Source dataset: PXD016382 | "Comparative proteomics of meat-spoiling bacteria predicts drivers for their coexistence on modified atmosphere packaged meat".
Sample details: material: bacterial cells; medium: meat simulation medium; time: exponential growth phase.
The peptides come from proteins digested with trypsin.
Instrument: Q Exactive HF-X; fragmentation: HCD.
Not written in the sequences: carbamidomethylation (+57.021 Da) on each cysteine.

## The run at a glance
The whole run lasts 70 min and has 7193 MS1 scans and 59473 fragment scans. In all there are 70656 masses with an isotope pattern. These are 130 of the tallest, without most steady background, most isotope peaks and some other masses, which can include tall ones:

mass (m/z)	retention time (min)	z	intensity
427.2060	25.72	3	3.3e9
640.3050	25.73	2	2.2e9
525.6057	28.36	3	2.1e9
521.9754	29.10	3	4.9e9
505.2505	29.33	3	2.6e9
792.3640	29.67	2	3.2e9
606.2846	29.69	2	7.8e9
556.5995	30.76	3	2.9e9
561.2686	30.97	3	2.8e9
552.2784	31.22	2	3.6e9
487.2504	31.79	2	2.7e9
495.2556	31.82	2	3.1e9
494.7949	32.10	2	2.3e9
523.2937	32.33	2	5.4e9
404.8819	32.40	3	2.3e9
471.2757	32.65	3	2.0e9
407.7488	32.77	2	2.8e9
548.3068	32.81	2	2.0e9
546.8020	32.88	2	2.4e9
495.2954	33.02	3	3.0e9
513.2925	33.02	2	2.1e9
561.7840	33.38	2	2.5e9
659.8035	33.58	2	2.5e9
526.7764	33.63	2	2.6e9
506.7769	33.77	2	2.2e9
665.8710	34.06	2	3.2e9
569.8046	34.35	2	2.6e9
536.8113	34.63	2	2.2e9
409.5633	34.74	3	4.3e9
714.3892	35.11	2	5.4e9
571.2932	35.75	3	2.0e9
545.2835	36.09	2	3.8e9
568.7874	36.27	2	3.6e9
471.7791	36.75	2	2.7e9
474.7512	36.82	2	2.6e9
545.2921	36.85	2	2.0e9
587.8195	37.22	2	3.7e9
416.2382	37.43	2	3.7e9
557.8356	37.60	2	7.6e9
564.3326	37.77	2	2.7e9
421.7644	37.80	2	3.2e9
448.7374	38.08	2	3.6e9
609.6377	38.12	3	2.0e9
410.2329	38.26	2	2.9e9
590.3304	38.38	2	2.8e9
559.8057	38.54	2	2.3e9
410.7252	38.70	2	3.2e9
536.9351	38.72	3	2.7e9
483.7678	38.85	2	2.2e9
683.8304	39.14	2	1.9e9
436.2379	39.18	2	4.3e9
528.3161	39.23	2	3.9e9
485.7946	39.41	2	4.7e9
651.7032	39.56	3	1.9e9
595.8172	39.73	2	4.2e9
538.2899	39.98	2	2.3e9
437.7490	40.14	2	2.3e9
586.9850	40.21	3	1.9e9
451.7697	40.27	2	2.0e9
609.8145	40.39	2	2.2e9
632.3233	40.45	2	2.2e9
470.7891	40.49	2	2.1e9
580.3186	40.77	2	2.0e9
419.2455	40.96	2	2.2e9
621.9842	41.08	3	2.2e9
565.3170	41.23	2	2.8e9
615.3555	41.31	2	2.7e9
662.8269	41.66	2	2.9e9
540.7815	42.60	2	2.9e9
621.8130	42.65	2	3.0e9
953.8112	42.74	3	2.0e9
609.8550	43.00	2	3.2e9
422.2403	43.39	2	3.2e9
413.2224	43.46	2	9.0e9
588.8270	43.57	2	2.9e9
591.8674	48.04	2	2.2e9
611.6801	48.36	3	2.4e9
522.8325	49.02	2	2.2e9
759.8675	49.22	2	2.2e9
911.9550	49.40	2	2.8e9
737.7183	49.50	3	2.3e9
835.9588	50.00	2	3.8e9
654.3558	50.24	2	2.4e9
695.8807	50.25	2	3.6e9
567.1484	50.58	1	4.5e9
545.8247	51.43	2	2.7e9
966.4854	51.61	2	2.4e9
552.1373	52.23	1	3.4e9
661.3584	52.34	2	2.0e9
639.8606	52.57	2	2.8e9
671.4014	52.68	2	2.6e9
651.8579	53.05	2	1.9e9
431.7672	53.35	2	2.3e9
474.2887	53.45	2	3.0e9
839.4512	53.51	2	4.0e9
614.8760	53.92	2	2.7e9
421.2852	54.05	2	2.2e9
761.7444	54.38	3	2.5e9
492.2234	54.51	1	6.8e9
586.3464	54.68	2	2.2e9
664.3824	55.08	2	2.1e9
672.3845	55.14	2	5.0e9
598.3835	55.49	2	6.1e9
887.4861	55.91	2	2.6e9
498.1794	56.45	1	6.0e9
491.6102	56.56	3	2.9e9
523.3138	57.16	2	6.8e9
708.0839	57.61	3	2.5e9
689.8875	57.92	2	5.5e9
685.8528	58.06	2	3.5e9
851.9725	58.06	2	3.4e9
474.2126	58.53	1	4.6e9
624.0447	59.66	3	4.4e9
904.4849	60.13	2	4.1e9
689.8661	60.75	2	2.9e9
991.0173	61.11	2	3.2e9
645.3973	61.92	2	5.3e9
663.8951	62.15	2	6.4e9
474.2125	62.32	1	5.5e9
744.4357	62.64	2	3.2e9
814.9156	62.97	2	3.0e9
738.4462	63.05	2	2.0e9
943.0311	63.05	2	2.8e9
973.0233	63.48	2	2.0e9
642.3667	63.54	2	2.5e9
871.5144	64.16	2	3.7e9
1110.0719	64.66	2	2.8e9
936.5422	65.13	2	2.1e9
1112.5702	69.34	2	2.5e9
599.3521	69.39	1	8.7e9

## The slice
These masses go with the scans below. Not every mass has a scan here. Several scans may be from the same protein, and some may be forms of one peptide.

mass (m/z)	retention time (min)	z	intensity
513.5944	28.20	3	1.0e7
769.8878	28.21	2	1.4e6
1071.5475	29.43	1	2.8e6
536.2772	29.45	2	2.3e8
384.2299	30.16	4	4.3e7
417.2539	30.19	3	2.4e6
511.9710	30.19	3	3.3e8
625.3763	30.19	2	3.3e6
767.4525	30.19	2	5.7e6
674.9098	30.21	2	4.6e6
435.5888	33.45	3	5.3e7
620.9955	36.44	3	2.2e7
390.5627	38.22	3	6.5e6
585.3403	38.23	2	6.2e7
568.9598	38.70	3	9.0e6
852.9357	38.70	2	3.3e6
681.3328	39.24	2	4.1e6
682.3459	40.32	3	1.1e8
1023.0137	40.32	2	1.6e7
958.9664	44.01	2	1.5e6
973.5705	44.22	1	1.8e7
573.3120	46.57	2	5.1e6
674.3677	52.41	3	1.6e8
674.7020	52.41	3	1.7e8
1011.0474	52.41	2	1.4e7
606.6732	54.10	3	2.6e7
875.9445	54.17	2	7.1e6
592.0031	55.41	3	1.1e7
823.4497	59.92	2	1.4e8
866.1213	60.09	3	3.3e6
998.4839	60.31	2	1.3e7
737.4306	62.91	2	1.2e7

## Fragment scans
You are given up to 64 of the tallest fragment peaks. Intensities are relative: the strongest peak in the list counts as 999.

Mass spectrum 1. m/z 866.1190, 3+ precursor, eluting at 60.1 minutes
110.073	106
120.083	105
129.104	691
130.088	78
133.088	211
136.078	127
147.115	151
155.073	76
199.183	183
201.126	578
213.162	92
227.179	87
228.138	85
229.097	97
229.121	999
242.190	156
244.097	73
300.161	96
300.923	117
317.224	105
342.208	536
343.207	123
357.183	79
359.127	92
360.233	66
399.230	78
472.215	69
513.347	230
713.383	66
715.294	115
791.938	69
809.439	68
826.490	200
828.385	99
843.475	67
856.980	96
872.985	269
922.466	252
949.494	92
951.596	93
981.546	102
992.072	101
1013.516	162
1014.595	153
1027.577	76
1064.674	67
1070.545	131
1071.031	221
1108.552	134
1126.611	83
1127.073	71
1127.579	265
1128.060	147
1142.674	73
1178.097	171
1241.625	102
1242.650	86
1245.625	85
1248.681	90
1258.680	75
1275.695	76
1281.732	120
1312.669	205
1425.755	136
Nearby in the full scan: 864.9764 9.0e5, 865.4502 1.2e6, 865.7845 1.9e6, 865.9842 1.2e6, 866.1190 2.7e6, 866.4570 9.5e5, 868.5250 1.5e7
Fragment matches: 110.073: immonium H | 129.104: y1-H2O | 130.088: y1-NH3 | 147.115: y1 | 201.126: a2 | 229.121: b2 | 300.161: internal IAD | 317.224: y3 | 342.208: b3 | 357.183: internal INE | 359.127: internal NED | 513.347: y5 | 713.383: y13 2+ | 1013.516: y9 | 1070.545: y19 2+ | 1126.611: y10 | 1127.073: y20 2+ | 1127.579: y20 2+ isotope | 1241.625: y11 | 1248.681: y12-CH4SO | 1312.669: y12 | 1425.755: y13
What it could be:
#1 DLIINEDDQLIADLM[+15.9949]SEHPVAVK as its M+2 isotope 0.80

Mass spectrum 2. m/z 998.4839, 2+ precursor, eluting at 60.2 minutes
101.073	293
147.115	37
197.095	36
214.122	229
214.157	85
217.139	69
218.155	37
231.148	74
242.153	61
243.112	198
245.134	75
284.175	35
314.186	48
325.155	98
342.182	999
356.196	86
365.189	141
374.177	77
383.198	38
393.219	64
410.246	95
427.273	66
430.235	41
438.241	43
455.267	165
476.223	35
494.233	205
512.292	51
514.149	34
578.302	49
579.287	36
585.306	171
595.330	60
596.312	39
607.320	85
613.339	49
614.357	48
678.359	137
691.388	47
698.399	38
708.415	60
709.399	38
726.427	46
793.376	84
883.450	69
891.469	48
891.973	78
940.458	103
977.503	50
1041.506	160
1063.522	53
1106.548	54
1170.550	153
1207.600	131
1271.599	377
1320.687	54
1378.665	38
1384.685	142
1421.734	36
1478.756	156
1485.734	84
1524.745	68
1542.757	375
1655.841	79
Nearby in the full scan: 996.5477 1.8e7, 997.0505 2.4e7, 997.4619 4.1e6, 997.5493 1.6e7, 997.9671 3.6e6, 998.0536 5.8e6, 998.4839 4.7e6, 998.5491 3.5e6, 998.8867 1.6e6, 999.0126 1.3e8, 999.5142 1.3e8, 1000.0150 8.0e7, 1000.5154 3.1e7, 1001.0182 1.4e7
Fragment matches: 217.139: a2 | 245.134: b2 | 374.177: b3 | 585.306: y5 | 698.399: y6 | 1063.522: y9 | 1378.665: y12
What it could be:
#1 IMELMDTVDSYIPTPDR 0.90
Further peaks fit a co-eluting peptide: VNQIGTLTETFDAIEM[+15.9949]AK (2+), giving 147.115: y1 | 214.122: b2 | 342.182: b3 | 365.189: y3 | 455.267: b4 | 494.233: y4 | 512.292: b5 | 607.320: y5 | 613.339: b6 | 678.359: y6 | 726.427: b7 | 940.458: y8 | 1041.506: y9 | 1170.550: y10 | 1271.599: y11 | 1384.685: y12 | 1485.734: y13 | 1542.757: y14 | 1655.841: y15

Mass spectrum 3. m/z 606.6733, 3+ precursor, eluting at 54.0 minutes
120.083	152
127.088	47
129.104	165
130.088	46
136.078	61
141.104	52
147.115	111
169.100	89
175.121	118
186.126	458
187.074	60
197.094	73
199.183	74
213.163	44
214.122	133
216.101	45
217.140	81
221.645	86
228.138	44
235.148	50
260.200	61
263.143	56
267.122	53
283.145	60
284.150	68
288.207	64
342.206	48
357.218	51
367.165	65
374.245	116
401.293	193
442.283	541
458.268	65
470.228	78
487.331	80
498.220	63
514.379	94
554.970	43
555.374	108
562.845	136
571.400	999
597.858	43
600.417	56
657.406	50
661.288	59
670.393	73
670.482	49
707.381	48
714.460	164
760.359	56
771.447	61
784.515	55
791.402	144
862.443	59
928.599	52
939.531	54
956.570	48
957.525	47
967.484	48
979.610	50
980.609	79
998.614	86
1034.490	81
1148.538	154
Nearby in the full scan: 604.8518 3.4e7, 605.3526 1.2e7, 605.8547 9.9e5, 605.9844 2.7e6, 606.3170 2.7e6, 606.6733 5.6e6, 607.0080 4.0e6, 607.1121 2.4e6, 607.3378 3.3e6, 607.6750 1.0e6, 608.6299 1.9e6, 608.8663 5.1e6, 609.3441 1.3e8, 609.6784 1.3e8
Fragment matches: 120.083: immonium F | 175.121: y1 | 288.207: y2 | 401.293: y3 | 458.268: b4 | 514.379: y4 | 571.400: y5 | 784.515: y7 | 791.402: b7 | 862.443: b8 | 939.531: y9-NH3 | 956.570: y9 | 1034.490: b10 | 1148.538: b11
What it could be:
#1 KTLDFGEAGDNVGILLR 0.99

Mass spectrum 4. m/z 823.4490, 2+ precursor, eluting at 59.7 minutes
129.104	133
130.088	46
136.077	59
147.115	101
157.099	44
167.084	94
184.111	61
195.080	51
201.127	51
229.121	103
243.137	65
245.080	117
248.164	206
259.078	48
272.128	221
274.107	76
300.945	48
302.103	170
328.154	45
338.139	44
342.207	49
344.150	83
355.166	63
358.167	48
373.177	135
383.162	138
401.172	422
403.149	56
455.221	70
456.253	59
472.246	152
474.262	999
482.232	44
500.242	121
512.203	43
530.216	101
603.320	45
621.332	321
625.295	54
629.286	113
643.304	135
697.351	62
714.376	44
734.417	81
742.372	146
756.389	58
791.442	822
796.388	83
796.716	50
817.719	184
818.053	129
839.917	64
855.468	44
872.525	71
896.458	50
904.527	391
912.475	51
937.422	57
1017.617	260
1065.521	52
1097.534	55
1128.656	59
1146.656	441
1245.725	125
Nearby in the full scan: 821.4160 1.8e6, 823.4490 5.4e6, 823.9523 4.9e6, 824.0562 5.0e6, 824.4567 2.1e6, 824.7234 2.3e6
Fragment matches: 129.104: a2 | 130.088: y1-NH3 | 147.115: y1 | 157.099: b2 | 201.127: internal EV-CO | 229.121: internal EV | 243.137: internal EL | 245.080: internal DE | 248.164: y2 | 272.128: b3 | 302.103: internal GDE | 328.154: internal PET | 342.207: internal VEL | 344.150: internal DEV | 358.167: internal EVE | 373.177: a4 | 383.162: b4-H2O | 401.172: b4 | 456.253: y4-H2O | 472.246: a5 | 474.262: y4 | 482.232: b5-H2O | 500.242: b5 | 603.320: y5-H2O | 621.332: y5 | 629.286: b6 | 714.376: a7 | 734.417: y6 | 742.372: b7 | 791.442: y7 | 904.527: y8 | 912.475: b9 | 1017.617: y9 | 1146.656: y10 | 1245.725: y11
What it could be:
#1 VGDEVELIGLFPETK 0.99

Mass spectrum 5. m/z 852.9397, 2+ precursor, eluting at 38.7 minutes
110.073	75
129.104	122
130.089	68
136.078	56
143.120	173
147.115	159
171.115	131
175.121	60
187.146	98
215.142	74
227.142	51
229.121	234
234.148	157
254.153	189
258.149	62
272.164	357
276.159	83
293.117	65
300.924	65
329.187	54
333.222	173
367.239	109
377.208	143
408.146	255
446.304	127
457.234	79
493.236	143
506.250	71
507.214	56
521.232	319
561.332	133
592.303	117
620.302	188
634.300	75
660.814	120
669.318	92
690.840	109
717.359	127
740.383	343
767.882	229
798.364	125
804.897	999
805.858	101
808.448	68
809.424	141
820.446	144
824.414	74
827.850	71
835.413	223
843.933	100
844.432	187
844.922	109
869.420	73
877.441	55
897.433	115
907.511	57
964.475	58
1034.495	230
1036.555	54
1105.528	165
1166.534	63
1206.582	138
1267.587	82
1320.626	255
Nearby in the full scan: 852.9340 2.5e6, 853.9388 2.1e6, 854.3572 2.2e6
Fragment matches: 110.073: immonium H | 129.104: y1-H2O | 130.089: y1-NH3 | 136.078: immonium Y | 143.120: a2 | 147.115: y1 | 171.115: b2 | 254.153: b3-H2O | 258.149: y2-H2O | 272.164: b3 | 276.159: y2 | 329.187: internal TIN | 367.239: b4-H2O | 377.208: y3 | 506.250: y4 | 521.232: internal VEYE | 660.814: y11 2+ | 669.318: y5 | 717.359: y12 2+ | 767.882: y13 2+ | 798.364: y6 | 808.448: b8 | 843.933: precursor-H2O 2+ | 844.432: precursor-NH3 2+ | 897.433: y7 | 907.511: b9 | 1034.495: y8 | 1036.555: b10 | 1105.528: y9 | 1206.582: y10 | 1320.626: y11
What it could be:
#1 GITINTAHVEYETEK 0.99

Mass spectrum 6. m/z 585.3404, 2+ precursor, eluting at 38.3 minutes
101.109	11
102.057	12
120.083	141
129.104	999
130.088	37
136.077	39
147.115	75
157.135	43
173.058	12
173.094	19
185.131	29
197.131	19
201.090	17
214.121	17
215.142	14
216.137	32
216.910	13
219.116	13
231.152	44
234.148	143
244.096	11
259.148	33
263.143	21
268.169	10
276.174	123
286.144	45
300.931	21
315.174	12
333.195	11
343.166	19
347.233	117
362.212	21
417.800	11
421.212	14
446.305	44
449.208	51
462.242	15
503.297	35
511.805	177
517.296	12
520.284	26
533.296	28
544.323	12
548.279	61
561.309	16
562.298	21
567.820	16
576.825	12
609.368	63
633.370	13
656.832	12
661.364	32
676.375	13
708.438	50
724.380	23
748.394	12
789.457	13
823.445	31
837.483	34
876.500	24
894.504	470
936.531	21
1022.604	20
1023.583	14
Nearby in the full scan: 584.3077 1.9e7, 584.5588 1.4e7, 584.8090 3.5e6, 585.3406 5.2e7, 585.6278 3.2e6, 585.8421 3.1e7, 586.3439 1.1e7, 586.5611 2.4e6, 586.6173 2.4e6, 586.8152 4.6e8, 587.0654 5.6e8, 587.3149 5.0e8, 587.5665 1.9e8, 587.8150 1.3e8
Fragment matches: 101.109: immonium K | 102.057: immonium E | 120.083: immonium F | 129.104: y1-H2O | 130.088: y1-NH3 | 136.077: immonium Y | 147.115: y1 | 216.137: y2-H2O | 234.148: y2 | 259.148: b2-NH3 | 263.143: internal VY | 276.174: b2 | 286.144: internal GEV | 333.195: b3 | 347.233: y3 | 362.212: internal VYV | 446.305: y4 | 449.208: internal GEVY | 462.242: b4 | 511.805: y9 2+ | 561.309: b5 | 576.825: precursor-NH3 2+ | 609.368: y5 | 708.438: y6 | 724.380: b6 | 823.445: b7 | 837.483: y7 | 876.500: y8-H2O | 894.504: y8 | 936.531: b8 | 1022.604: y9
What it could be:
#1 FKGEVYVLSK 0.99

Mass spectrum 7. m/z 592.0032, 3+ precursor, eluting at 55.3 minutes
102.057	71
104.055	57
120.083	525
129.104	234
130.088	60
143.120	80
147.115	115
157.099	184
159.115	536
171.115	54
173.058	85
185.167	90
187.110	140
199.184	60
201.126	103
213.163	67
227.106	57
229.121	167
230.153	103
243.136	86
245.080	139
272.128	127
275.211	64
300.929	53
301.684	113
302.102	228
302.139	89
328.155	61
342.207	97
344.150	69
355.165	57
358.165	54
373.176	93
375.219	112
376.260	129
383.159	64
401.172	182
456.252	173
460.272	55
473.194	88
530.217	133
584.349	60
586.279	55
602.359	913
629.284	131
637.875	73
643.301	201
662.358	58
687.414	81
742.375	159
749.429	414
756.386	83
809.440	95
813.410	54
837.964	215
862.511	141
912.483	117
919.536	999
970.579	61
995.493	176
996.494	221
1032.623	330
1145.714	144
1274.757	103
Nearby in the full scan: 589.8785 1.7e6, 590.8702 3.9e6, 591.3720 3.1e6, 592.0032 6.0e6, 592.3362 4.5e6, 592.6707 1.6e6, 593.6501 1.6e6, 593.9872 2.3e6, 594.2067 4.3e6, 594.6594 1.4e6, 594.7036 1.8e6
Relative to scan 4, this peptide measures about 128.10 Da heavier. Shared peaks include that scan's b2, b3, b4, b6, b7, b9 and y1. Moved by the same mass: that scan's y2 to 376.260 (y3 here), y4 to 602.359 (y5 here), y5 to 749.429 (y6 here), y6 to 862.511 (y7 here), y7 to 919.536 (y8 here).
Fragment matches: 102.057: immonium E | 120.083: immonium F | 129.104: a2 | 130.088: y1-NH3 | 143.120: internal IG-CO | 147.115: y1 | 157.099: b2 | 171.115: internal IG | 173.058: internal GD | 201.126: internal EV-CO | 227.106: internal PE | 229.121: internal EV | 230.153: internal TK | 243.136: internal EL | 245.080: internal DE | 272.128: b3 | 275.211: y2 | 301.684: y5 2+ | 302.102: internal GDE | 328.155: internal PET | 342.207: internal VEL | 344.150: internal DEV | 358.165: internal EVE | 373.176: a4 | 375.219: y6 2+ | 376.260: y3 | 383.159: b4-H2O | 401.172: b4 | 456.252: internal PETK | 460.272: y8 2+ | 473.194: internal DEVE | 584.349: y5-H2O | 602.359: y5 | 629.284: b6 | 637.875: y11 2+ | 687.414: y12 2+ | 742.375: b7 | 749.429: y6 | 837.964: y15 2+ | 862.511: y7 | 912.483: b9 | 919.536: y8 | 1032.623: y9 | 1145.714: y10 | 1274.757: y11
What it could be:
#1 VGDEVELIGLFPETKK 0.99

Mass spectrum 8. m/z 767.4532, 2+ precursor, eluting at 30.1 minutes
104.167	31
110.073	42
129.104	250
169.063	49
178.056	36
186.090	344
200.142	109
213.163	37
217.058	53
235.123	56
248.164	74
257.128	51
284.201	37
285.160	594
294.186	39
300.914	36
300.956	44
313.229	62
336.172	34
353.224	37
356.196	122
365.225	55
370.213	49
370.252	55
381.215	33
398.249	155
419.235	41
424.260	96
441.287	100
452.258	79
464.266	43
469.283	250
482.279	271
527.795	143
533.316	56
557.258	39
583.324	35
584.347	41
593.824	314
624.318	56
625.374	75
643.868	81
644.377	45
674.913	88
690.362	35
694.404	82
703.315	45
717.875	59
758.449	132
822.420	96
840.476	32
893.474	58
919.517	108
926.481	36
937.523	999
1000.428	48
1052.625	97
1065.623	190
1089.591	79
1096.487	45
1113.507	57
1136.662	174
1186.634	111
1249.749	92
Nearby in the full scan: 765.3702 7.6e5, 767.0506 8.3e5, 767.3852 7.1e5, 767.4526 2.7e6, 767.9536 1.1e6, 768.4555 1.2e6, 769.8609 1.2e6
Fragment matches: 110.073: immonium H | 129.104: y1-H2O | 169.063: b2-NH3 | 186.090: b2 | 200.142: internal AK | 213.163: internal VL | 235.123: internal PH | 248.164: y2 | 284.201: internal VLA | 285.160: b3 | 313.229: internal LAK | 336.172: internal TPH | 370.213: internal KPGS | 370.252: a4 | 381.215: b4-NH3 | 398.249: b4 | 441.287: a5 | 452.258: b5-NH3 | 464.266: y4-H2O | 469.283: b5 | 482.279: y4 | 533.316: y10 2+ | 583.324: y5 | 625.374: y12 2+ | 643.868: b13 2+ | 674.913: y13 2+ | 694.404: b14 2+ | 758.449: precursor-H2O 2+ | 840.476: y8 | 919.517: y9-H2O | 937.523: y9 | 1052.625: b11 | 1065.623: y10 | 1136.662: y11 | 1249.749: y12
What it could be:
#1 GQVLAKPGSITPHTK 0.65
#2 GQVIAKPGSITPHTK 0.30

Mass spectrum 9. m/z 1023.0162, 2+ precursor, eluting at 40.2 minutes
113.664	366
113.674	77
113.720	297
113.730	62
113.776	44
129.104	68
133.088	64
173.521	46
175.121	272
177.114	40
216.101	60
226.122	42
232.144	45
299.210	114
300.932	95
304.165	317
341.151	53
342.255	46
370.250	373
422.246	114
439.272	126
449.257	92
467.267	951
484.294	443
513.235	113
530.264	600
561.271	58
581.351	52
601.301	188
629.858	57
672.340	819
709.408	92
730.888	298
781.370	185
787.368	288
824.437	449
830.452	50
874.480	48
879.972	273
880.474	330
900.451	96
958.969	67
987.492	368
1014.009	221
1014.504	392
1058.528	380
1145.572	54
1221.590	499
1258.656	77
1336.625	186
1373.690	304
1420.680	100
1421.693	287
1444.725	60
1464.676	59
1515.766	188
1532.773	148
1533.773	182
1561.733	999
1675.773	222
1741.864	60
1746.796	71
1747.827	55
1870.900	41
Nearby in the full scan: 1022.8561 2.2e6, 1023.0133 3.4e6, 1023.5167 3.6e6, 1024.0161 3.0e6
Fragment matches: 175.121: y1 | 226.122: internal PQ | 299.210: b3 | 304.165: y2 | 341.151: internal PQD | 342.255: a4 | 370.250: b4 | 467.267: b5-NH3 | 484.294: b5 | 513.235: y4-NH3 | 530.264: y4 | 581.351: b6 | 601.301: y5 | 672.340: y6 | 709.408: b7 | 781.370: y14 2+ | 787.368: y7 | 824.437: b8 | 900.451: y8 | 958.969: y18 2+ | 1014.009: precursor-H2O 2+ | 1014.504: precursor-NH3 2+ | 1145.572: b11 | 1221.590: y11 | 1258.656: b12 | 1336.625: y12 | 1373.690: b13 | 1444.725: b14 | 1464.676: y13 | 1515.766: b15 | 1561.733: y14 | 1675.773: y15 | 1741.864: b17 | 1870.900: b18
What it could be:
#1 KGLANPQDYASIDAAPEER 0.99

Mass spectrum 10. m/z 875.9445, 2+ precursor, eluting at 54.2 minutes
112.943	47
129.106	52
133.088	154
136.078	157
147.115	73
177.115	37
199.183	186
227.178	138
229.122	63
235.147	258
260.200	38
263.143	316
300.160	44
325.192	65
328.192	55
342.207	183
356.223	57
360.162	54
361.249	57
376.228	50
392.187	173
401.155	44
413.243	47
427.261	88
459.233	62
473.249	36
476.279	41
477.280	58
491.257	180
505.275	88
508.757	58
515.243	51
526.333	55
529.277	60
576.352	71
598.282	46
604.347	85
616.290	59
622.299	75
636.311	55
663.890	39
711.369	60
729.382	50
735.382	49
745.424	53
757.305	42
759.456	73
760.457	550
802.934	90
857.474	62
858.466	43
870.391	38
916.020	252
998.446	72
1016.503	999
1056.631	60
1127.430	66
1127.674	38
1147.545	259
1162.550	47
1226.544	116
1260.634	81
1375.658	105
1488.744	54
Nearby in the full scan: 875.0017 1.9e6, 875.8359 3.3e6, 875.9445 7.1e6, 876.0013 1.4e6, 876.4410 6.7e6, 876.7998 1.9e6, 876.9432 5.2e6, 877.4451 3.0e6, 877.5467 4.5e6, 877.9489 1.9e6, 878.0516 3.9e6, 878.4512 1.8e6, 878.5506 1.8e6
Fragment matches: 136.078: immonium Y | 147.115: y1 | 229.122: internal LD | 235.147: a2 | 260.200: y2 | 263.143: b2 | 342.207: internal LDL | 360.162: internal DLM | 376.228: b3 | 392.187: internal YLD | 473.249: b4-H2O | 476.279: y4 | 491.257: b4 | 505.275: internal YLDL | 508.757: y9 2+ | 604.347: b5 | 622.299: y11-NH3 2+ | 735.382: b6 | 1016.503: y9 | 1147.545: y10 | 1260.634: y11 | 1375.658: y12 | 1488.744: y13
What it could be:
#1 VYLDLMPEENASEIK 0.99
Further peaks fit a co-eluting peptide: LIEAVVETDEDLMM[+15.9949]K (2+), giving 227.178: b2 | 356.223: b3 | 427.261: b4 | 526.333: b5 | 1226.544: y10

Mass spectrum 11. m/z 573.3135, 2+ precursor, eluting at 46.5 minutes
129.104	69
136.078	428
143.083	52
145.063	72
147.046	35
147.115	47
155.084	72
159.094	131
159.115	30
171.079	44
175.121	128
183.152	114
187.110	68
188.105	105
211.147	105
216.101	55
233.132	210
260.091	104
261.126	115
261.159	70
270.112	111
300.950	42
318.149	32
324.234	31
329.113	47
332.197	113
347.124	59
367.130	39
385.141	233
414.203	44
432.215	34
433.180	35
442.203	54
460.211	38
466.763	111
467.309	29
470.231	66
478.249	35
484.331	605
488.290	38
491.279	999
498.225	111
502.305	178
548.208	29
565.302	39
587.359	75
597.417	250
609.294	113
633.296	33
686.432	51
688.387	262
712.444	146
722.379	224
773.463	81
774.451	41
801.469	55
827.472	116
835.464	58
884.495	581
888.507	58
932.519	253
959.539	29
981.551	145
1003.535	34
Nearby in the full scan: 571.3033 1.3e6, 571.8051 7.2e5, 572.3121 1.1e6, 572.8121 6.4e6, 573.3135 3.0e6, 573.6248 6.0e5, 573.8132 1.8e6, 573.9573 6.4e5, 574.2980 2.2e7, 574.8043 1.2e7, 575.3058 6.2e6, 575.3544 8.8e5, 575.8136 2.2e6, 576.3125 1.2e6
Fragment matches: 136.078: immonium Y | 155.084: internal PG | 175.121: y1 | 183.152: internal IP-CO | 211.147: internal IP | 233.132: a2 | 261.126: b2 | 270.112: internal PGD | 318.149: b3 | 385.141: internal PGDD | 433.180: b4 | 467.309: y4-NH3 | 484.331: y4 | 491.279: y9 2+ | 498.225: internal PGDDI | 548.208: b5 | 597.417: y5 | 712.444: y6 | 827.472: y7 | 884.495: y8 | 981.551: y9
What it could be:
#1 YPGDDIPVIR as its M+1 isotope 0.99

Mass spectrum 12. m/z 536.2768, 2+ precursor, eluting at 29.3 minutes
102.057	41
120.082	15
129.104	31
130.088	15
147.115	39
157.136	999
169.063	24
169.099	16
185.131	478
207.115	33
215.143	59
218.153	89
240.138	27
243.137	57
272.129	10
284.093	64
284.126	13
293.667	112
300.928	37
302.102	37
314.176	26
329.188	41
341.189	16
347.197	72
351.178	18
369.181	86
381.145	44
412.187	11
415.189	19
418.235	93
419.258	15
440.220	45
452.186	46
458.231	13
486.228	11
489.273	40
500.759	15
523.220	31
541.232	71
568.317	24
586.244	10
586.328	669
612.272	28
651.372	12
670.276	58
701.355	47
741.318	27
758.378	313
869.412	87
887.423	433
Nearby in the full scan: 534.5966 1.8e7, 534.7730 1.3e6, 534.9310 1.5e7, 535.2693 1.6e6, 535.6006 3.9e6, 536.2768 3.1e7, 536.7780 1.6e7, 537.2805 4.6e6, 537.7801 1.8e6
Fragment matches: 102.057: immonium E | 129.104: y1-H2O | 130.088: y1-NH3 | 147.115: y1 | 157.136: a2 | 169.099: internal PA | 185.131: b2 | 215.143: internal LE-CO | 218.153: y2 | 240.138: internal PAA | 243.137: internal LE | 272.129: internal AAE | 284.093: internal EGD-H2O | 284.126: internal DPA | 293.667: y6 2+ | 302.102: internal EGD | 314.176: b3 | 329.188: y3-H2O | 347.197: y3 | 351.178: y7 2+ | 369.181: internal PAAE | 415.189: internal LEGD | 418.235: y4 | 440.220: internal PAAEA | 458.231: a5 | 486.228: b5 | 489.273: y5 | 500.759: y10 2+ | 568.317: y6-H2O | 586.328: y6 | 701.355: y7 | 758.378: y8 | 869.412: y9-H2O | 887.423: y9
What it could be:
#1 ALEGDPAAEAK 0.99

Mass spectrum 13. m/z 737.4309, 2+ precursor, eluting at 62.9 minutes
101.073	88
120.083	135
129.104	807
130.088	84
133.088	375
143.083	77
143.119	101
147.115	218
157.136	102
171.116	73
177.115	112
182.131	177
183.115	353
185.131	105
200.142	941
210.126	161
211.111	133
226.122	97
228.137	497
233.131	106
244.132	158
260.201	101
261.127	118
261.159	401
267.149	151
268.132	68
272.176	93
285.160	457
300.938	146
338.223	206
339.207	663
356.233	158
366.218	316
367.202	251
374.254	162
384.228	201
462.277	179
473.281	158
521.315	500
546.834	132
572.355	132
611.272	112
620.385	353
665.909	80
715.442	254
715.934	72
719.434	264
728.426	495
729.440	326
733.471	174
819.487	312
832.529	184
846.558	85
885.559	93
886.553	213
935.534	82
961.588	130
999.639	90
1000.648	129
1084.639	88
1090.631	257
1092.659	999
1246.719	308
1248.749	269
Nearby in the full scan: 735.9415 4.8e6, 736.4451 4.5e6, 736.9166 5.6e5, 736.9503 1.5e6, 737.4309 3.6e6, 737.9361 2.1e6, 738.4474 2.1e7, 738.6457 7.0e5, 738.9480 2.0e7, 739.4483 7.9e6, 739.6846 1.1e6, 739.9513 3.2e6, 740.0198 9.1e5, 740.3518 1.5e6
Fragment matches: 101.073: a1 | 120.083: immonium F | 129.104: y1-H2O | 130.088: y1-NH3 | 147.115: y1 | 200.142: a2 | 210.126: b2-H2O | 211.111: b2-NH3 | 228.137: b2 | 244.132: y2-NH3 | 261.159: y2 | 267.149: b3-H2O | 268.132: b3-NH3 | 285.160: b3 | 356.233: y3-H2O | 366.218: b4-H2O | 367.202: b4-NH3 | 384.228: b4 | 521.315: y4 | 611.272: b6-NH3 | 620.385: y5 | 728.426: precursor-H2O 2+ | 733.471: y6 | 846.558: y7 | 935.534: b9-H2O | 961.588: y8 | 1090.631: y9 | 1246.719: y11
What it could be:
#1 QVGVEDLIVFINK 0.99

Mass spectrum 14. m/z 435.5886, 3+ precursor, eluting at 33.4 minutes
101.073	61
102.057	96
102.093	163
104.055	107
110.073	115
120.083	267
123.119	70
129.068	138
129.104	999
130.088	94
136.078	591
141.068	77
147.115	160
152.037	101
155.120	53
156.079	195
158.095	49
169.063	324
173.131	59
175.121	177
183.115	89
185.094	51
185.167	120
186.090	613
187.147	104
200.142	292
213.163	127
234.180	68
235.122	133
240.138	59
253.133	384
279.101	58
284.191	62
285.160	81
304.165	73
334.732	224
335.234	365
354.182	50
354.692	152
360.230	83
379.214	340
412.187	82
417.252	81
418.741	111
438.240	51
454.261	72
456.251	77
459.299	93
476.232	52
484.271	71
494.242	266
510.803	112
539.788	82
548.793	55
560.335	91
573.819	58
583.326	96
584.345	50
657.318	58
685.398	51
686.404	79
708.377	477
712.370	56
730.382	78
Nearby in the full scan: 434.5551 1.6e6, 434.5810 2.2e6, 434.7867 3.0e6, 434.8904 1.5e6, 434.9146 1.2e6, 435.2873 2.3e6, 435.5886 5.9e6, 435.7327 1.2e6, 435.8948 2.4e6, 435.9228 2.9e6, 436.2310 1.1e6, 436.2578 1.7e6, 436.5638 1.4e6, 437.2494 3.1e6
Fragment matches: 101.073: immonium Q | 110.073: immonium H | 156.079: y1 | 158.095: a2 | 169.063: b2-NH3 | 186.090: b2 | 235.122: y2-H2O | 253.133: y2 | 285.160: b3 | 354.182: y3 | 354.692: y7 2+ | 418.741: y8 2+ | 454.261: y9 2+ | 456.251: internal PGSIT | 510.803: y10 2+ | 560.335: y11 2+ | 708.377: y7
What it could be:
#1 GQVIAKPGSITPH 0.50
#2 GQVLAKPGSITPH 0.50

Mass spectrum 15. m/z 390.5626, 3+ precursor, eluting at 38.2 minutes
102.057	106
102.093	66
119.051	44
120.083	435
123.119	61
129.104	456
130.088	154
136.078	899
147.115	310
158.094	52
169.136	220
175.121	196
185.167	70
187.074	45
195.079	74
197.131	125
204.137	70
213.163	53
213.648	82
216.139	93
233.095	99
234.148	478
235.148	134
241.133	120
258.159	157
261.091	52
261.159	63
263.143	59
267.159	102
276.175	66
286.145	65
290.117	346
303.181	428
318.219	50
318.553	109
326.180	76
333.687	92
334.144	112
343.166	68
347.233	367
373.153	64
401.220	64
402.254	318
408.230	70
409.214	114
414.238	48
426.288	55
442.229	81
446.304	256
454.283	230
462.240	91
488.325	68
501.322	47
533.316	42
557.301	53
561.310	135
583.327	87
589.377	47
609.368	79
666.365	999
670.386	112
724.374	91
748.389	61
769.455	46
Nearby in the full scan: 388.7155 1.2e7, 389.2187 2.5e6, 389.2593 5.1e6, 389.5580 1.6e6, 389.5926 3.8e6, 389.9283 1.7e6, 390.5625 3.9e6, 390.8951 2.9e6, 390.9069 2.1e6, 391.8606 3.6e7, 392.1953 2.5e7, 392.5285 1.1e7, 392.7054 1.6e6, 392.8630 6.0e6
Same neutral mass as scan 6, at another charge and at about the same time. The peaks in common include scan 6's b4, b5, b6, y1, y2, y3, y4 and y5.
Fragment matches: 102.057: immonium E | 120.083: immonium F | 129.104: y1-H2O | 130.088: y1-NH3 | 136.078: immonium Y | 147.115: y1 | 158.094: b3-H2O 2+ | 216.139: y2-H2O | 234.148: y2 | 276.175: b2 | 286.145: internal GEV | 347.233: y3 | 414.238: internal KGEV | 446.304: y4 | 462.240: b4 | 533.316: a5 | 561.310: b5 | 609.368: y5 | 724.374: b6
What it could be:
#1 FKGEVYVLSK 0.99
Further peaks fit a co-eluting peptide: IKAELDVVGAR (3+), giving 175.121: y1 | 303.181: y3 | 402.254: y4 | 501.322: y5 | 670.386: b6 | 769.455: b7

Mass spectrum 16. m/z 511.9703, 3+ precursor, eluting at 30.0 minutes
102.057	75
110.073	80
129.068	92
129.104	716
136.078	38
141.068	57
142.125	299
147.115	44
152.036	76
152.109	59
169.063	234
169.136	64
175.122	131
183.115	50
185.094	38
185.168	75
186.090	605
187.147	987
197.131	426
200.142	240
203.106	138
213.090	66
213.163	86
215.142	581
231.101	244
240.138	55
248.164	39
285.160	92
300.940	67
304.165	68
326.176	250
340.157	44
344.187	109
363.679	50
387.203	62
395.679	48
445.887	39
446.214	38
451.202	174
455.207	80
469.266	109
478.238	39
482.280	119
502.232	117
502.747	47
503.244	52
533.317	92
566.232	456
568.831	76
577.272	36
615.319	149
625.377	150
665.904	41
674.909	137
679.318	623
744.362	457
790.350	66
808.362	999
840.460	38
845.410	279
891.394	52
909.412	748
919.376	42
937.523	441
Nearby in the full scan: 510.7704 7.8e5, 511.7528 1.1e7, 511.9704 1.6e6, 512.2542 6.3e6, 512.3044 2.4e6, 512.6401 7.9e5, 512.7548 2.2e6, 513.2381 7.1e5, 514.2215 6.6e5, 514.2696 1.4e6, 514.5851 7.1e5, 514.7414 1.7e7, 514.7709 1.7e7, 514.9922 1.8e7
Fragment matches: 110.073: immonium H | 129.104: y1-H2O | 147.115: y1 | 169.063: b2-NH3 | 186.090: b2 | 248.164: y2 | 285.160: b3 | 469.266: y9 2+ | 482.280: y4 | 533.317: y10 2+ | 568.831: y11 2+ | 625.377: y12 2+ | 665.904: y13-H2O 2+ | 674.909: y13 2+ | 937.523: y9
What it could be:
#1 GQVLAKPGSITPHTK 0.65
#2 GQVIAKPGSITPHTK 0.30
Further peaks fit a co-eluting peptide: ITEIDM[+15.9949]ER (2+), giving 175.122: y1 | 215.142: b2 | 304.165: y2 | 344.187: b3 | 451.202: y3 | 566.232: y4 | 679.318: y5 | 808.362: y6 | 909.412: y7

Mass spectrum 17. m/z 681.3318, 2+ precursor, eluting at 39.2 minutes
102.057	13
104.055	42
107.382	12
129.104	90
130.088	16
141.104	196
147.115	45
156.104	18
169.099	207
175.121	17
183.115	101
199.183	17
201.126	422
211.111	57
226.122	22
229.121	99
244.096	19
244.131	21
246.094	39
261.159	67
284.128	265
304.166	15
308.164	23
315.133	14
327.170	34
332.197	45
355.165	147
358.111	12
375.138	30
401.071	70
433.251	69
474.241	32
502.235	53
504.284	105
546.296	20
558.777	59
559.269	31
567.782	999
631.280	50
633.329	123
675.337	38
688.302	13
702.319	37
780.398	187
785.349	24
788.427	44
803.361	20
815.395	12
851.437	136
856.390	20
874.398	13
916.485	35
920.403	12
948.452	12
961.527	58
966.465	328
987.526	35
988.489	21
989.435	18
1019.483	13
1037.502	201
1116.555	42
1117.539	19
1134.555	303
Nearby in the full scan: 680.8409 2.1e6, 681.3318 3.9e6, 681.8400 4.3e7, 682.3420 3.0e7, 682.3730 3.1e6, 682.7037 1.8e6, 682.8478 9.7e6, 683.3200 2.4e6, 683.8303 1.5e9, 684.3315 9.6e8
Fragment matches: 102.057: immonium E | 104.055: immonium M | 175.121: y1 | 246.094: b2 | 304.166: y2 | 358.111: b3-NH3 | 375.138: b3 | 546.296: y4 | 675.337: y5 | 788.427: y6 | 916.485: y7 | 987.526: y8
What it could be:
#1 MNEAQLEIEER 0.90
Further peaks fit a co-eluting peptide: EVPADAFEATANK (2+), giving 147.115: y1 | 229.121: b2 | 261.159: y2 | 332.197: y3 | 504.284: y5 | 633.329: y6 | 780.398: y7 | 851.437: y8 | 966.465: y9 | 1037.502: y10 | 1134.555: y11

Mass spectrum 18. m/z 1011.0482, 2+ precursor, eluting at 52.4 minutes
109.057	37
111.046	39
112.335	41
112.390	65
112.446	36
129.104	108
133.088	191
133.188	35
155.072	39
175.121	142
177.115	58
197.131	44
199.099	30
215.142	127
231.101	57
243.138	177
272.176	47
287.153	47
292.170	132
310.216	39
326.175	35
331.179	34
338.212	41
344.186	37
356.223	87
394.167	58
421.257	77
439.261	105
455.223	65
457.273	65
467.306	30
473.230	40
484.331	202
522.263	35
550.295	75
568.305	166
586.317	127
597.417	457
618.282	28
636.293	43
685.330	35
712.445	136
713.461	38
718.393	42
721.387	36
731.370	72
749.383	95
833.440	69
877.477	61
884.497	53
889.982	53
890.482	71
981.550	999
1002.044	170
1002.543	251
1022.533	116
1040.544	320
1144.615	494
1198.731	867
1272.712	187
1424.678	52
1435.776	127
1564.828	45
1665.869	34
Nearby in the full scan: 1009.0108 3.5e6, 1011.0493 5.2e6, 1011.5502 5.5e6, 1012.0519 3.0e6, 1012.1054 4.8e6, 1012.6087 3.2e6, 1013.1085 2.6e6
Fragment matches: 175.121: y1 | 197.131: internal PV | 215.142: a2 | 231.101: internal TE | 243.138: b2 | 292.170: internal YK | 310.216: internal IPV | 326.175: internal DIP | 338.212: b3-H2O | 344.186: internal LTE | 356.223: b3 | 394.167: internal TEY | 439.261: b4-H2O | 457.273: b4 | 467.306: y4-NH3 | 484.331: y4 | 522.263: internal TEYK | 568.305: b5-H2O | 586.317: b5 | 597.417: y5 | 712.445: y6 | 718.393: y12 2+ | 721.387: a6 | 731.370: b6-H2O | 749.383: b6 | 833.440: y14 2+ | 877.477: b7 | 884.497: y8 | 889.982: y15 2+ | 890.482: y15 2+ isotope | 981.550: y9 | 1002.044: precursor-H2O 2+ | 1002.543: precursor-NH3 2+ | 1022.533: b8-H2O | 1040.544: b8 | 1144.615: y10 | 1272.712: y11 | 1424.678: b12 | 1435.776: y12 | 1564.828: y13 | 1665.869: y14
What it could be:
#1 ELLTEYKYPGDDIPVIR 0.99

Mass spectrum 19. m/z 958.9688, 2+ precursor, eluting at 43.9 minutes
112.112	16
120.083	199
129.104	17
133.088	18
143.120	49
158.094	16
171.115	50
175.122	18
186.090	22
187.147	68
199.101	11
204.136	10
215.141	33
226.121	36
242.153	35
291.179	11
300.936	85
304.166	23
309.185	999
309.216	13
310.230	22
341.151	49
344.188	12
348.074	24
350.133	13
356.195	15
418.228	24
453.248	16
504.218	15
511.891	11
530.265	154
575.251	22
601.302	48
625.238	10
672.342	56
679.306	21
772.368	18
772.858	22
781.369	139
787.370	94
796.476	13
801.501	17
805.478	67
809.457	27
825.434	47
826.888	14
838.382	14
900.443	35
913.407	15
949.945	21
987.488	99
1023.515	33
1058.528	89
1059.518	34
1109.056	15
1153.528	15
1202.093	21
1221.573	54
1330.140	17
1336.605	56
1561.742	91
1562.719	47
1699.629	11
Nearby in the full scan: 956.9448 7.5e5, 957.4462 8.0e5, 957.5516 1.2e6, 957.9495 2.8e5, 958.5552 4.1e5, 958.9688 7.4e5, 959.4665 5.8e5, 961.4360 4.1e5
Relative to scan 9, the neutral mass is about 128.09 Da lighter. The peaks in common include scan 9's y5, y6, y7, y8, y11, y12, y14 and y14 2+. Moved by the same mass: that scan's b3 to 171.115 (b2 here), b4 to 242.153 (b3 here), b5 to 356.195 (b4 here), b6 to 453.248 (b5 here).
Fragment matches: 143.120: a2 | 158.094: y1-NH3 | 171.115: b2 | 175.122: y1 | 242.153: b3 | 304.166: y2 | 341.151: internal PQD | 356.195: b4 | 453.248: b5 | 504.218: internal PQDY | 530.265: y4 | 575.251: internal PQDYA | 601.302: y5 | 672.342: y6 | 679.306: b7-NH3 | 772.368: y14-H2O 2+ | 772.858: y14-NH3 2+ | 781.369: y14 2+ | 787.370: y7 | 838.382: y15 2+ | 900.443: y8 | 913.407: b9-NH3 | 949.945: precursor-H2O 2+ | 987.488: y9 | 1058.528: y10 | 1221.573: y11 | 1336.605: y12 | 1561.742: y14
What it could be:
#1 GLANPQDYASIDAAPEER 0.99

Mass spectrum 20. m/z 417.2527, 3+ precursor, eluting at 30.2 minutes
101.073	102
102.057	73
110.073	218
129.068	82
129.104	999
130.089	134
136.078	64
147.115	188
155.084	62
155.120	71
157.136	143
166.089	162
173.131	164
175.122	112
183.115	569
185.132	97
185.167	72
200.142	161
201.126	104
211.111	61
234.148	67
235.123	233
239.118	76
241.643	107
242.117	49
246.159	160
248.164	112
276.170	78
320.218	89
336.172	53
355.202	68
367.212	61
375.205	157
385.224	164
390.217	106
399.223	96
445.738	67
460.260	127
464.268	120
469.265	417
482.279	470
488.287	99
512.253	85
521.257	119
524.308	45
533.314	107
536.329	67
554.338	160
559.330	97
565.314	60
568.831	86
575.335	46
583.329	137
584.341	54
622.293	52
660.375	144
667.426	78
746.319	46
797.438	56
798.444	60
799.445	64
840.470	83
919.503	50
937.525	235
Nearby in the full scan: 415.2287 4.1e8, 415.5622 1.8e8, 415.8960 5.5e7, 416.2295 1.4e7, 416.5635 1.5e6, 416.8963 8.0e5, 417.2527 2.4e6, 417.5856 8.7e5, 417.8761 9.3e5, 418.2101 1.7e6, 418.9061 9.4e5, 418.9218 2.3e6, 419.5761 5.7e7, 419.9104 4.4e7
Fragment matches: 110.073: immonium H | 129.104: y1-H2O | 130.089: y1-NH3 | 147.115: y1 | 155.084: internal PG | 157.136: a2 | 173.131: internal SI-CO | 183.115: internal SI-H2O | 185.132: b2 | 200.142: internal AK | 201.126: internal SI | 235.123: internal PH | 239.118: internal HT | 241.643: y4 2+ | 242.117: internal PGS | 248.164: y2 | 336.172: internal TPH | 355.202: internal PGSI | 367.212: y3-H2O | 385.224: y3 | 460.260: y9-H2O 2+ | 464.268: y4-H2O | 469.265: y9 2+ | 482.279: y4 | 524.308: y10-H2O 2+ | 533.314: y10 2+ | 536.329: b6-H2O | 554.338: b6 | 565.314: y5-H2O | 568.831: y11 2+ | 583.329: y5 | 667.426: b7 | 840.470: y8 | 937.525: y9
What it could be:
#1 IAKPGSITPHTK 0.50
#2 LAKPGSITPHTK 0.50

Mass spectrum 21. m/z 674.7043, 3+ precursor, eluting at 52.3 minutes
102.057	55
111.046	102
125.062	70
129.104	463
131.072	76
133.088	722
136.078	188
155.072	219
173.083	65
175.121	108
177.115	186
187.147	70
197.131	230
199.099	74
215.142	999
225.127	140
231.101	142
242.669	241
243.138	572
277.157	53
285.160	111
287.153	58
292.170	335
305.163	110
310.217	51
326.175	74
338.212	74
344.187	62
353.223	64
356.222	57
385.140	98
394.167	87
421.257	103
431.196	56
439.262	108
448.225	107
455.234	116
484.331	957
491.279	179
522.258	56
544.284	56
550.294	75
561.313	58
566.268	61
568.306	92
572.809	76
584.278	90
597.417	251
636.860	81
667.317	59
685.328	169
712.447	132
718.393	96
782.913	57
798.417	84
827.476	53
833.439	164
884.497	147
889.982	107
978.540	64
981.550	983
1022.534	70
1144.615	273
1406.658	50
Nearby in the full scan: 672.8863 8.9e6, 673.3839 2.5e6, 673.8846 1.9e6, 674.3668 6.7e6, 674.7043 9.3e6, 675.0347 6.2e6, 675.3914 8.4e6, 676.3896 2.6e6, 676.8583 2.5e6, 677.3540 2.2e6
Fragment matches: 102.057: a1 | 136.078: immonium Y | 175.121: y1 | 197.131: internal PV | 215.142: a2 | 225.127: b2-H2O | 231.101: internal TE | 242.669: y4 2+ | 243.138: b2 | 292.170: internal YK | 310.217: internal IPV | 326.175: internal DIP | 338.212: b3-H2O | 344.187: internal LTE | 356.222: b3 | 385.140: internal PGDD | 394.167: internal TEY | 439.262: b4-H2O | 455.234: internal YKY | 484.331: y4 | 491.279: y9 2+ | 568.306: b5-H2O | 572.809: y10 2+ | 584.278: internal EYKY | 597.417: y5 | 636.860: y11 2+ | 712.447: y6 | 718.393: y12 2+ | 782.913: y13 2+ | 827.476: y7 | 833.439: y14 2+ | 884.497: y8 | 889.982: y15 2+ | 981.550: y9 | 1022.534: b8-H2O | 1144.615: y10 | 1406.658: b12-H2O
What it could be:
#1 ELLTEYKYPGDDIPVIR as its M+1 isotope 0.99

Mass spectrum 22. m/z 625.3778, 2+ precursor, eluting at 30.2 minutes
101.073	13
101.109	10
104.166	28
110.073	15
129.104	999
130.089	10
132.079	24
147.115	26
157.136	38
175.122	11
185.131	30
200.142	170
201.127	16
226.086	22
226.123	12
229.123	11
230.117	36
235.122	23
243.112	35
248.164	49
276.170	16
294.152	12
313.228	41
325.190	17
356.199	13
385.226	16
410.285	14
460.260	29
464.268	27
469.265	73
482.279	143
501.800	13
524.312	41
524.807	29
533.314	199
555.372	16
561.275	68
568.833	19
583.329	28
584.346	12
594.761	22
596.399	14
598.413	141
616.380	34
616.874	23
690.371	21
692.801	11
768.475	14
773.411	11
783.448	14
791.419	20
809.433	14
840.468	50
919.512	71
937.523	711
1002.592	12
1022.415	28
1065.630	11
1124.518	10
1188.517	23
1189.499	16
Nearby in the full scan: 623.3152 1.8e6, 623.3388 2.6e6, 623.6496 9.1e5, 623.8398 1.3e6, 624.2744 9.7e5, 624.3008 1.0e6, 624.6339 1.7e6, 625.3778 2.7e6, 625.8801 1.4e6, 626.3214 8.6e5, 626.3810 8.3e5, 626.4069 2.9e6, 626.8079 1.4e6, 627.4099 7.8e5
Fragment matches: 101.109: immonium K | 110.073: immonium H | 129.104: y1-H2O | 130.089: y1-NH3 | 147.115: y1 | 157.136: a2 | 185.131: b2 | 200.142: internal AK | 201.127: internal SI | 235.122: internal PH | 248.164: y2 | 313.228: b3 | 385.226: y3 | 410.285: b4 | 460.260: y9-H2O 2+ | 464.268: y4-H2O | 469.265: y9 2+ | 482.279: y4 | 501.800: b10 2+ | 524.312: y10-H2O 2+ | 533.314: y10 2+ | 568.833: y11 2+ | 583.329: y5 | 768.475: b8 | 783.448: y7 | 840.468: y8 | 919.512: y9-H2O | 937.523: y9 | 1002.592: b10
What it could be:
#1 IAKPGSITPHTK 0.50
#2 LAKPGSITPHTK 0.50

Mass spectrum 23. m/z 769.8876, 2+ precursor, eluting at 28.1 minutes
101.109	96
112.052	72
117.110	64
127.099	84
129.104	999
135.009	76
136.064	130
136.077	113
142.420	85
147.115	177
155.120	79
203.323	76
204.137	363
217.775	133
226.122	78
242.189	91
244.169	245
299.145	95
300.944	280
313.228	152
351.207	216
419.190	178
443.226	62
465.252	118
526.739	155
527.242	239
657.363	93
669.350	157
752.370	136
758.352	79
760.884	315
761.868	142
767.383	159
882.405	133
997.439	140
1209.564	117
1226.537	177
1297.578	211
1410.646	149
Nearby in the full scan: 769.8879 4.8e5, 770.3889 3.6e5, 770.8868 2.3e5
Fragment matches: 101.109: a1 | 129.104: y1-H2O | 147.115: y1 | 204.137: y2 | 242.189: b2 | 313.228: b3 | 351.207: y3 | 465.252: y4 | 657.363: b6 | 760.884: precursor-H2O 2+ | 767.383: y7 | 882.405: y8 | 997.439: y9 | 1226.537: y11 | 1297.578: y12
What it could be:
#1 KLATQDDSNTNFGK 0.99

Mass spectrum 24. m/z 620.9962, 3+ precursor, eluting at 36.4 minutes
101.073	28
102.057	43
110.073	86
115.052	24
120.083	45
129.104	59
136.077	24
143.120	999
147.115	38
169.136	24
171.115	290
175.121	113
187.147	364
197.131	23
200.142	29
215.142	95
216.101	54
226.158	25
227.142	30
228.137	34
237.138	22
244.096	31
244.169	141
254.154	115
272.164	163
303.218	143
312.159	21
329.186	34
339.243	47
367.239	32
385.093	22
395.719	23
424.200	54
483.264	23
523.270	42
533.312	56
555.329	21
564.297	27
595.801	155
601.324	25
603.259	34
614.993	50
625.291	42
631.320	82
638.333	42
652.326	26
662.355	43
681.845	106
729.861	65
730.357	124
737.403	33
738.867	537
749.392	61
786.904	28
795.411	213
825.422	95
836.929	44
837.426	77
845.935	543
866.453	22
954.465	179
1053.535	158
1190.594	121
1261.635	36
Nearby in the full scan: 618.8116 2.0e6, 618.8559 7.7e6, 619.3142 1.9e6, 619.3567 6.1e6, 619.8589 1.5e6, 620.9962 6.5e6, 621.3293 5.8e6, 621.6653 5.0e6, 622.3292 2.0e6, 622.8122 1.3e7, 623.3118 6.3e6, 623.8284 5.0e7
Compared with scan 5, this peptide measures about 156.10 Da heavier. Recurring here: scan 5's b2 and b3. Shifted by that mass: that scan's y1 to 303.218 (y2 here), y3 to 533.312 (y4 here), y4 to 662.355 (y5 here), y5 to 825.422 (y6 here), y6 to 954.465 (y7 here).
Fragment matches: 102.057: immonium E | 110.073: immonium H | 136.077: immonium Y | 143.120: a2 | 171.115: b2 | 175.121: y1 | 187.147: internal IT-CO | 197.131: internal IT-H2O | 200.142: internal IN-CO | 215.142: internal IT | 216.101: internal NT | 228.137: internal IN | 237.138: internal HV | 244.169: a3 | 254.154: b3-H2O | 272.164: b3 | 303.218: y2 | 329.186: internal TIN | 367.239: b4-H2O | 395.719: b8-H2O 2+ | 424.200: internal NTAH | 533.312: y4 | 564.297: y14 3+ | 595.801: y9 2+ | 614.993: precursor-H2O 3+ | 631.320: y10 2+ | 662.355: y5 | 681.845: y11 2+ | 729.861: y12-H2O 2+ | 730.357: y12-NH3 2+ | 738.867: y12 2+ | 786.904: y13-NH3 2+ | 795.411: y13 2+ | 825.422: y6 | 836.929: y14-H2O 2+ | 837.426: y14-NH3 2+ | 845.935: y14 2+ | 954.465: y7 | 1053.535: y8 | 1190.594: y9 | 1261.635: y10
What it could be:
#1 GITINTAHVEYETEKR 0.99

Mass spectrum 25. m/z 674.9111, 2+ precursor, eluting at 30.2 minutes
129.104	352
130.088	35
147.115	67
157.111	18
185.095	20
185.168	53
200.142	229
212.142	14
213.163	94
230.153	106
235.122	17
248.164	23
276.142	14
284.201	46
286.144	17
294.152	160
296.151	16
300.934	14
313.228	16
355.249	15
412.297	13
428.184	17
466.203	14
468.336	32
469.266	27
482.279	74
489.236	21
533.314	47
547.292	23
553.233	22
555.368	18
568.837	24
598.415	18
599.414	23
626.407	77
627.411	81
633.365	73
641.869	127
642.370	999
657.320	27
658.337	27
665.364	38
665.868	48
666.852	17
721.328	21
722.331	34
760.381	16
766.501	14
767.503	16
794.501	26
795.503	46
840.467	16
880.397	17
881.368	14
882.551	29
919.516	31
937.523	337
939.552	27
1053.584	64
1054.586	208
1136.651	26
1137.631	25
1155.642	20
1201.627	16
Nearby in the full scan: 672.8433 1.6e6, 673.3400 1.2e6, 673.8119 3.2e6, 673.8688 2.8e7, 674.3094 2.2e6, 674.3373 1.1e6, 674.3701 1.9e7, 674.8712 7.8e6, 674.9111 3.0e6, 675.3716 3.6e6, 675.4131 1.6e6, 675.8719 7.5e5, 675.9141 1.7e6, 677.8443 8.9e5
Fragment matches: 129.104: y1-H2O | 130.088: y1-NH3 | 147.115: y1 | 185.168: a2 | 213.163: b2 | 230.153: y2-H2O | 248.164: y2 | 284.201: b3 | 313.228: internal IAK | 412.297: b4 | 469.266: y9 2+ | 482.279: y4 | 533.314: y10 2+ | 568.837: y11 2+ | 840.467: y8 | 919.516: y9-H2O | 937.523: y9 | 1136.651: y11
What it could be:
#1 VIAKPGSITPHTK 0.50
#2 VLAKPGSITPHTK 0.50

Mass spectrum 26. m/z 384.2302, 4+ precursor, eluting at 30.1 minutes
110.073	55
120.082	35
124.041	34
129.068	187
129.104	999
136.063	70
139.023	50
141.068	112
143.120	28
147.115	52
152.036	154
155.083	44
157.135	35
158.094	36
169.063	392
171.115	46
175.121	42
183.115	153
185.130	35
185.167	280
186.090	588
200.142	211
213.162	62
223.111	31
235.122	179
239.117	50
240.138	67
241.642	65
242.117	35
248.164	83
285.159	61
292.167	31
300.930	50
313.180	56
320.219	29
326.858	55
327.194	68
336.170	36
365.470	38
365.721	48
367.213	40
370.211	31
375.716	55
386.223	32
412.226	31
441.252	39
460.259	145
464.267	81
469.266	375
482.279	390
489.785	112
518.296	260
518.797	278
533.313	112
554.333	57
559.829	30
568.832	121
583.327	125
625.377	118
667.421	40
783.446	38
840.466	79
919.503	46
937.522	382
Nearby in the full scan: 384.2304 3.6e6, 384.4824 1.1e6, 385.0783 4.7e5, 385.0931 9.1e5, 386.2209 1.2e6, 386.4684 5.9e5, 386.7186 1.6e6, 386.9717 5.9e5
Fragment matches: 110.073: immonium H | 129.104: y1-H2O | 147.115: y1 | 155.083: internal PG | 157.135: internal LA-CO | 158.094: a2 | 169.063: b2-NH3 | 185.130: internal LA | 185.167: internal VL-CO | 186.090: b2 | 200.142: internal AK | 213.162: internal VL | 235.122: internal PH | 239.117: internal HT | 241.642: y4 2+ | 242.117: internal PGS | 248.164: y2 | 285.159: b3 | 292.167: y5 2+ | 313.180: y9 3+ | 336.170: internal TPH | 367.213: y3-H2O | 370.211: internal KPGS | 412.226: y8-NH3 2+ | 460.259: y9-H2O 2+ | 464.267: y4-H2O | 469.266: y9 2+ | 482.279: y4 | 533.313: y10 2+ | 559.829: y11-H2O 2+ | 568.832: y11 2+ | 583.327: y5 | 625.377: y12 2+ | 783.446: y7 | 840.466: y8 | 919.503: y9-H2O | 937.522: y9
What it could be:
#1 GQVLAKPGSITPHTK 0.65
#2 GQVIAKPGSITPHTK 0.30

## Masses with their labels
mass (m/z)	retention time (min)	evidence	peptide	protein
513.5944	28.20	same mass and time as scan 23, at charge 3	KLATQDDSNTNFGK	mgtE
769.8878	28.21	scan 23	KLATQDDSNTNFGK	mgtE
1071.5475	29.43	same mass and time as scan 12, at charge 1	ALEGDPAAEAK	tuf
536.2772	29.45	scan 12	ALEGDPAAEAK	tuf
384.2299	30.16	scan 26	GQVLAKPGSITPHTK (I or L uncertain)	tuf
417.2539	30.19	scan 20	IAKPGSITPHTK (I or L uncertain)	tuf
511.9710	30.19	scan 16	GQVLAKPGSITPHTK (I or L uncertain)	tuf
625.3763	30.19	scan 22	IAKPGSITPHTK (I or L uncertain)	tuf
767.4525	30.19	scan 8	GQVLAKPGSITPHTK (I or L uncertain)	tuf
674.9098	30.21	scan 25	VIAKPGSITPHTK (I or L uncertain)	tuf
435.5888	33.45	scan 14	GQVIAKPGSITPH (I or L uncertain)	tuf
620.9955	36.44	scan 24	GITINTAHVEYETEKR	tuf
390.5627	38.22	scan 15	FKGEVYVLSK	tuf
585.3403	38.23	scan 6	FKGEVYVLSK	tuf
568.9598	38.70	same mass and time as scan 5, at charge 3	GITINTAHVEYETEK	tuf
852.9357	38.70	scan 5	GITINTAHVEYETEK	tuf
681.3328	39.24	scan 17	MNEAQLEIEER	mgtE
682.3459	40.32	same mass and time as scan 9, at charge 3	KGLANPQDYASIDAAPEER	tuf
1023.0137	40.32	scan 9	KGLANPQDYASIDAAPEER	tuf
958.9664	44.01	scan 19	GLANPQDYASIDAAPEER	tuf
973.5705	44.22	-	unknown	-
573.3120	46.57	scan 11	YPGDDIPVIR as its M+1 isotope	tuf
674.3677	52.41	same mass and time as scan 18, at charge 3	ELLTEYKYPGDDIPVIR	tuf
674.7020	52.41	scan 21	ELLTEYKYPGDDIPVIR as its M+1 isotope	tuf
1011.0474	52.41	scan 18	ELLTEYKYPGDDIPVIR	tuf
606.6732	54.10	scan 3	KTLDFGEAGDNVGILLR	tuf
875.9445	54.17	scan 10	VYLDLMPEENASEIK	mgtE
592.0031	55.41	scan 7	VGDEVELIGLFPETKK	tuf
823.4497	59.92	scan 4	VGDEVELIGLFPETK	tuf
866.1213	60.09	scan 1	DLIINEDDQLIADLM[+15.9949]SEHPVAVK as its M+2 isotope (uncertain)	mgtE, if the peptide is right
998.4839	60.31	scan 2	IMELMDTVDSYIPTPDR	tuf
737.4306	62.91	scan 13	QVGVEDLIVFINK	tuf

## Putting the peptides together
- Scans 2, 3, 4, 5, 6, 7, 8, 9, 11, 12, 13, 14, 15, 16, 18, 19, 20, 21, 22, 24, 25 and 26: 17 peptides of Elongation factor Tu (tuf, A0AAW8R7R3). These scans cover residues 39-57, 60-75, 125-137, 156-172, 178-205, 239-254, 265-281 and 291-315 of its 395 residues.
- Scans 10, 17 and 23: 3 peptides of Magnesium transporter MgtE (mgtE, A0AAW8RGW6). These scans cover residues 1-11, 115-129 and 343-356 of its 456 residues. Scan 1 may belong here too.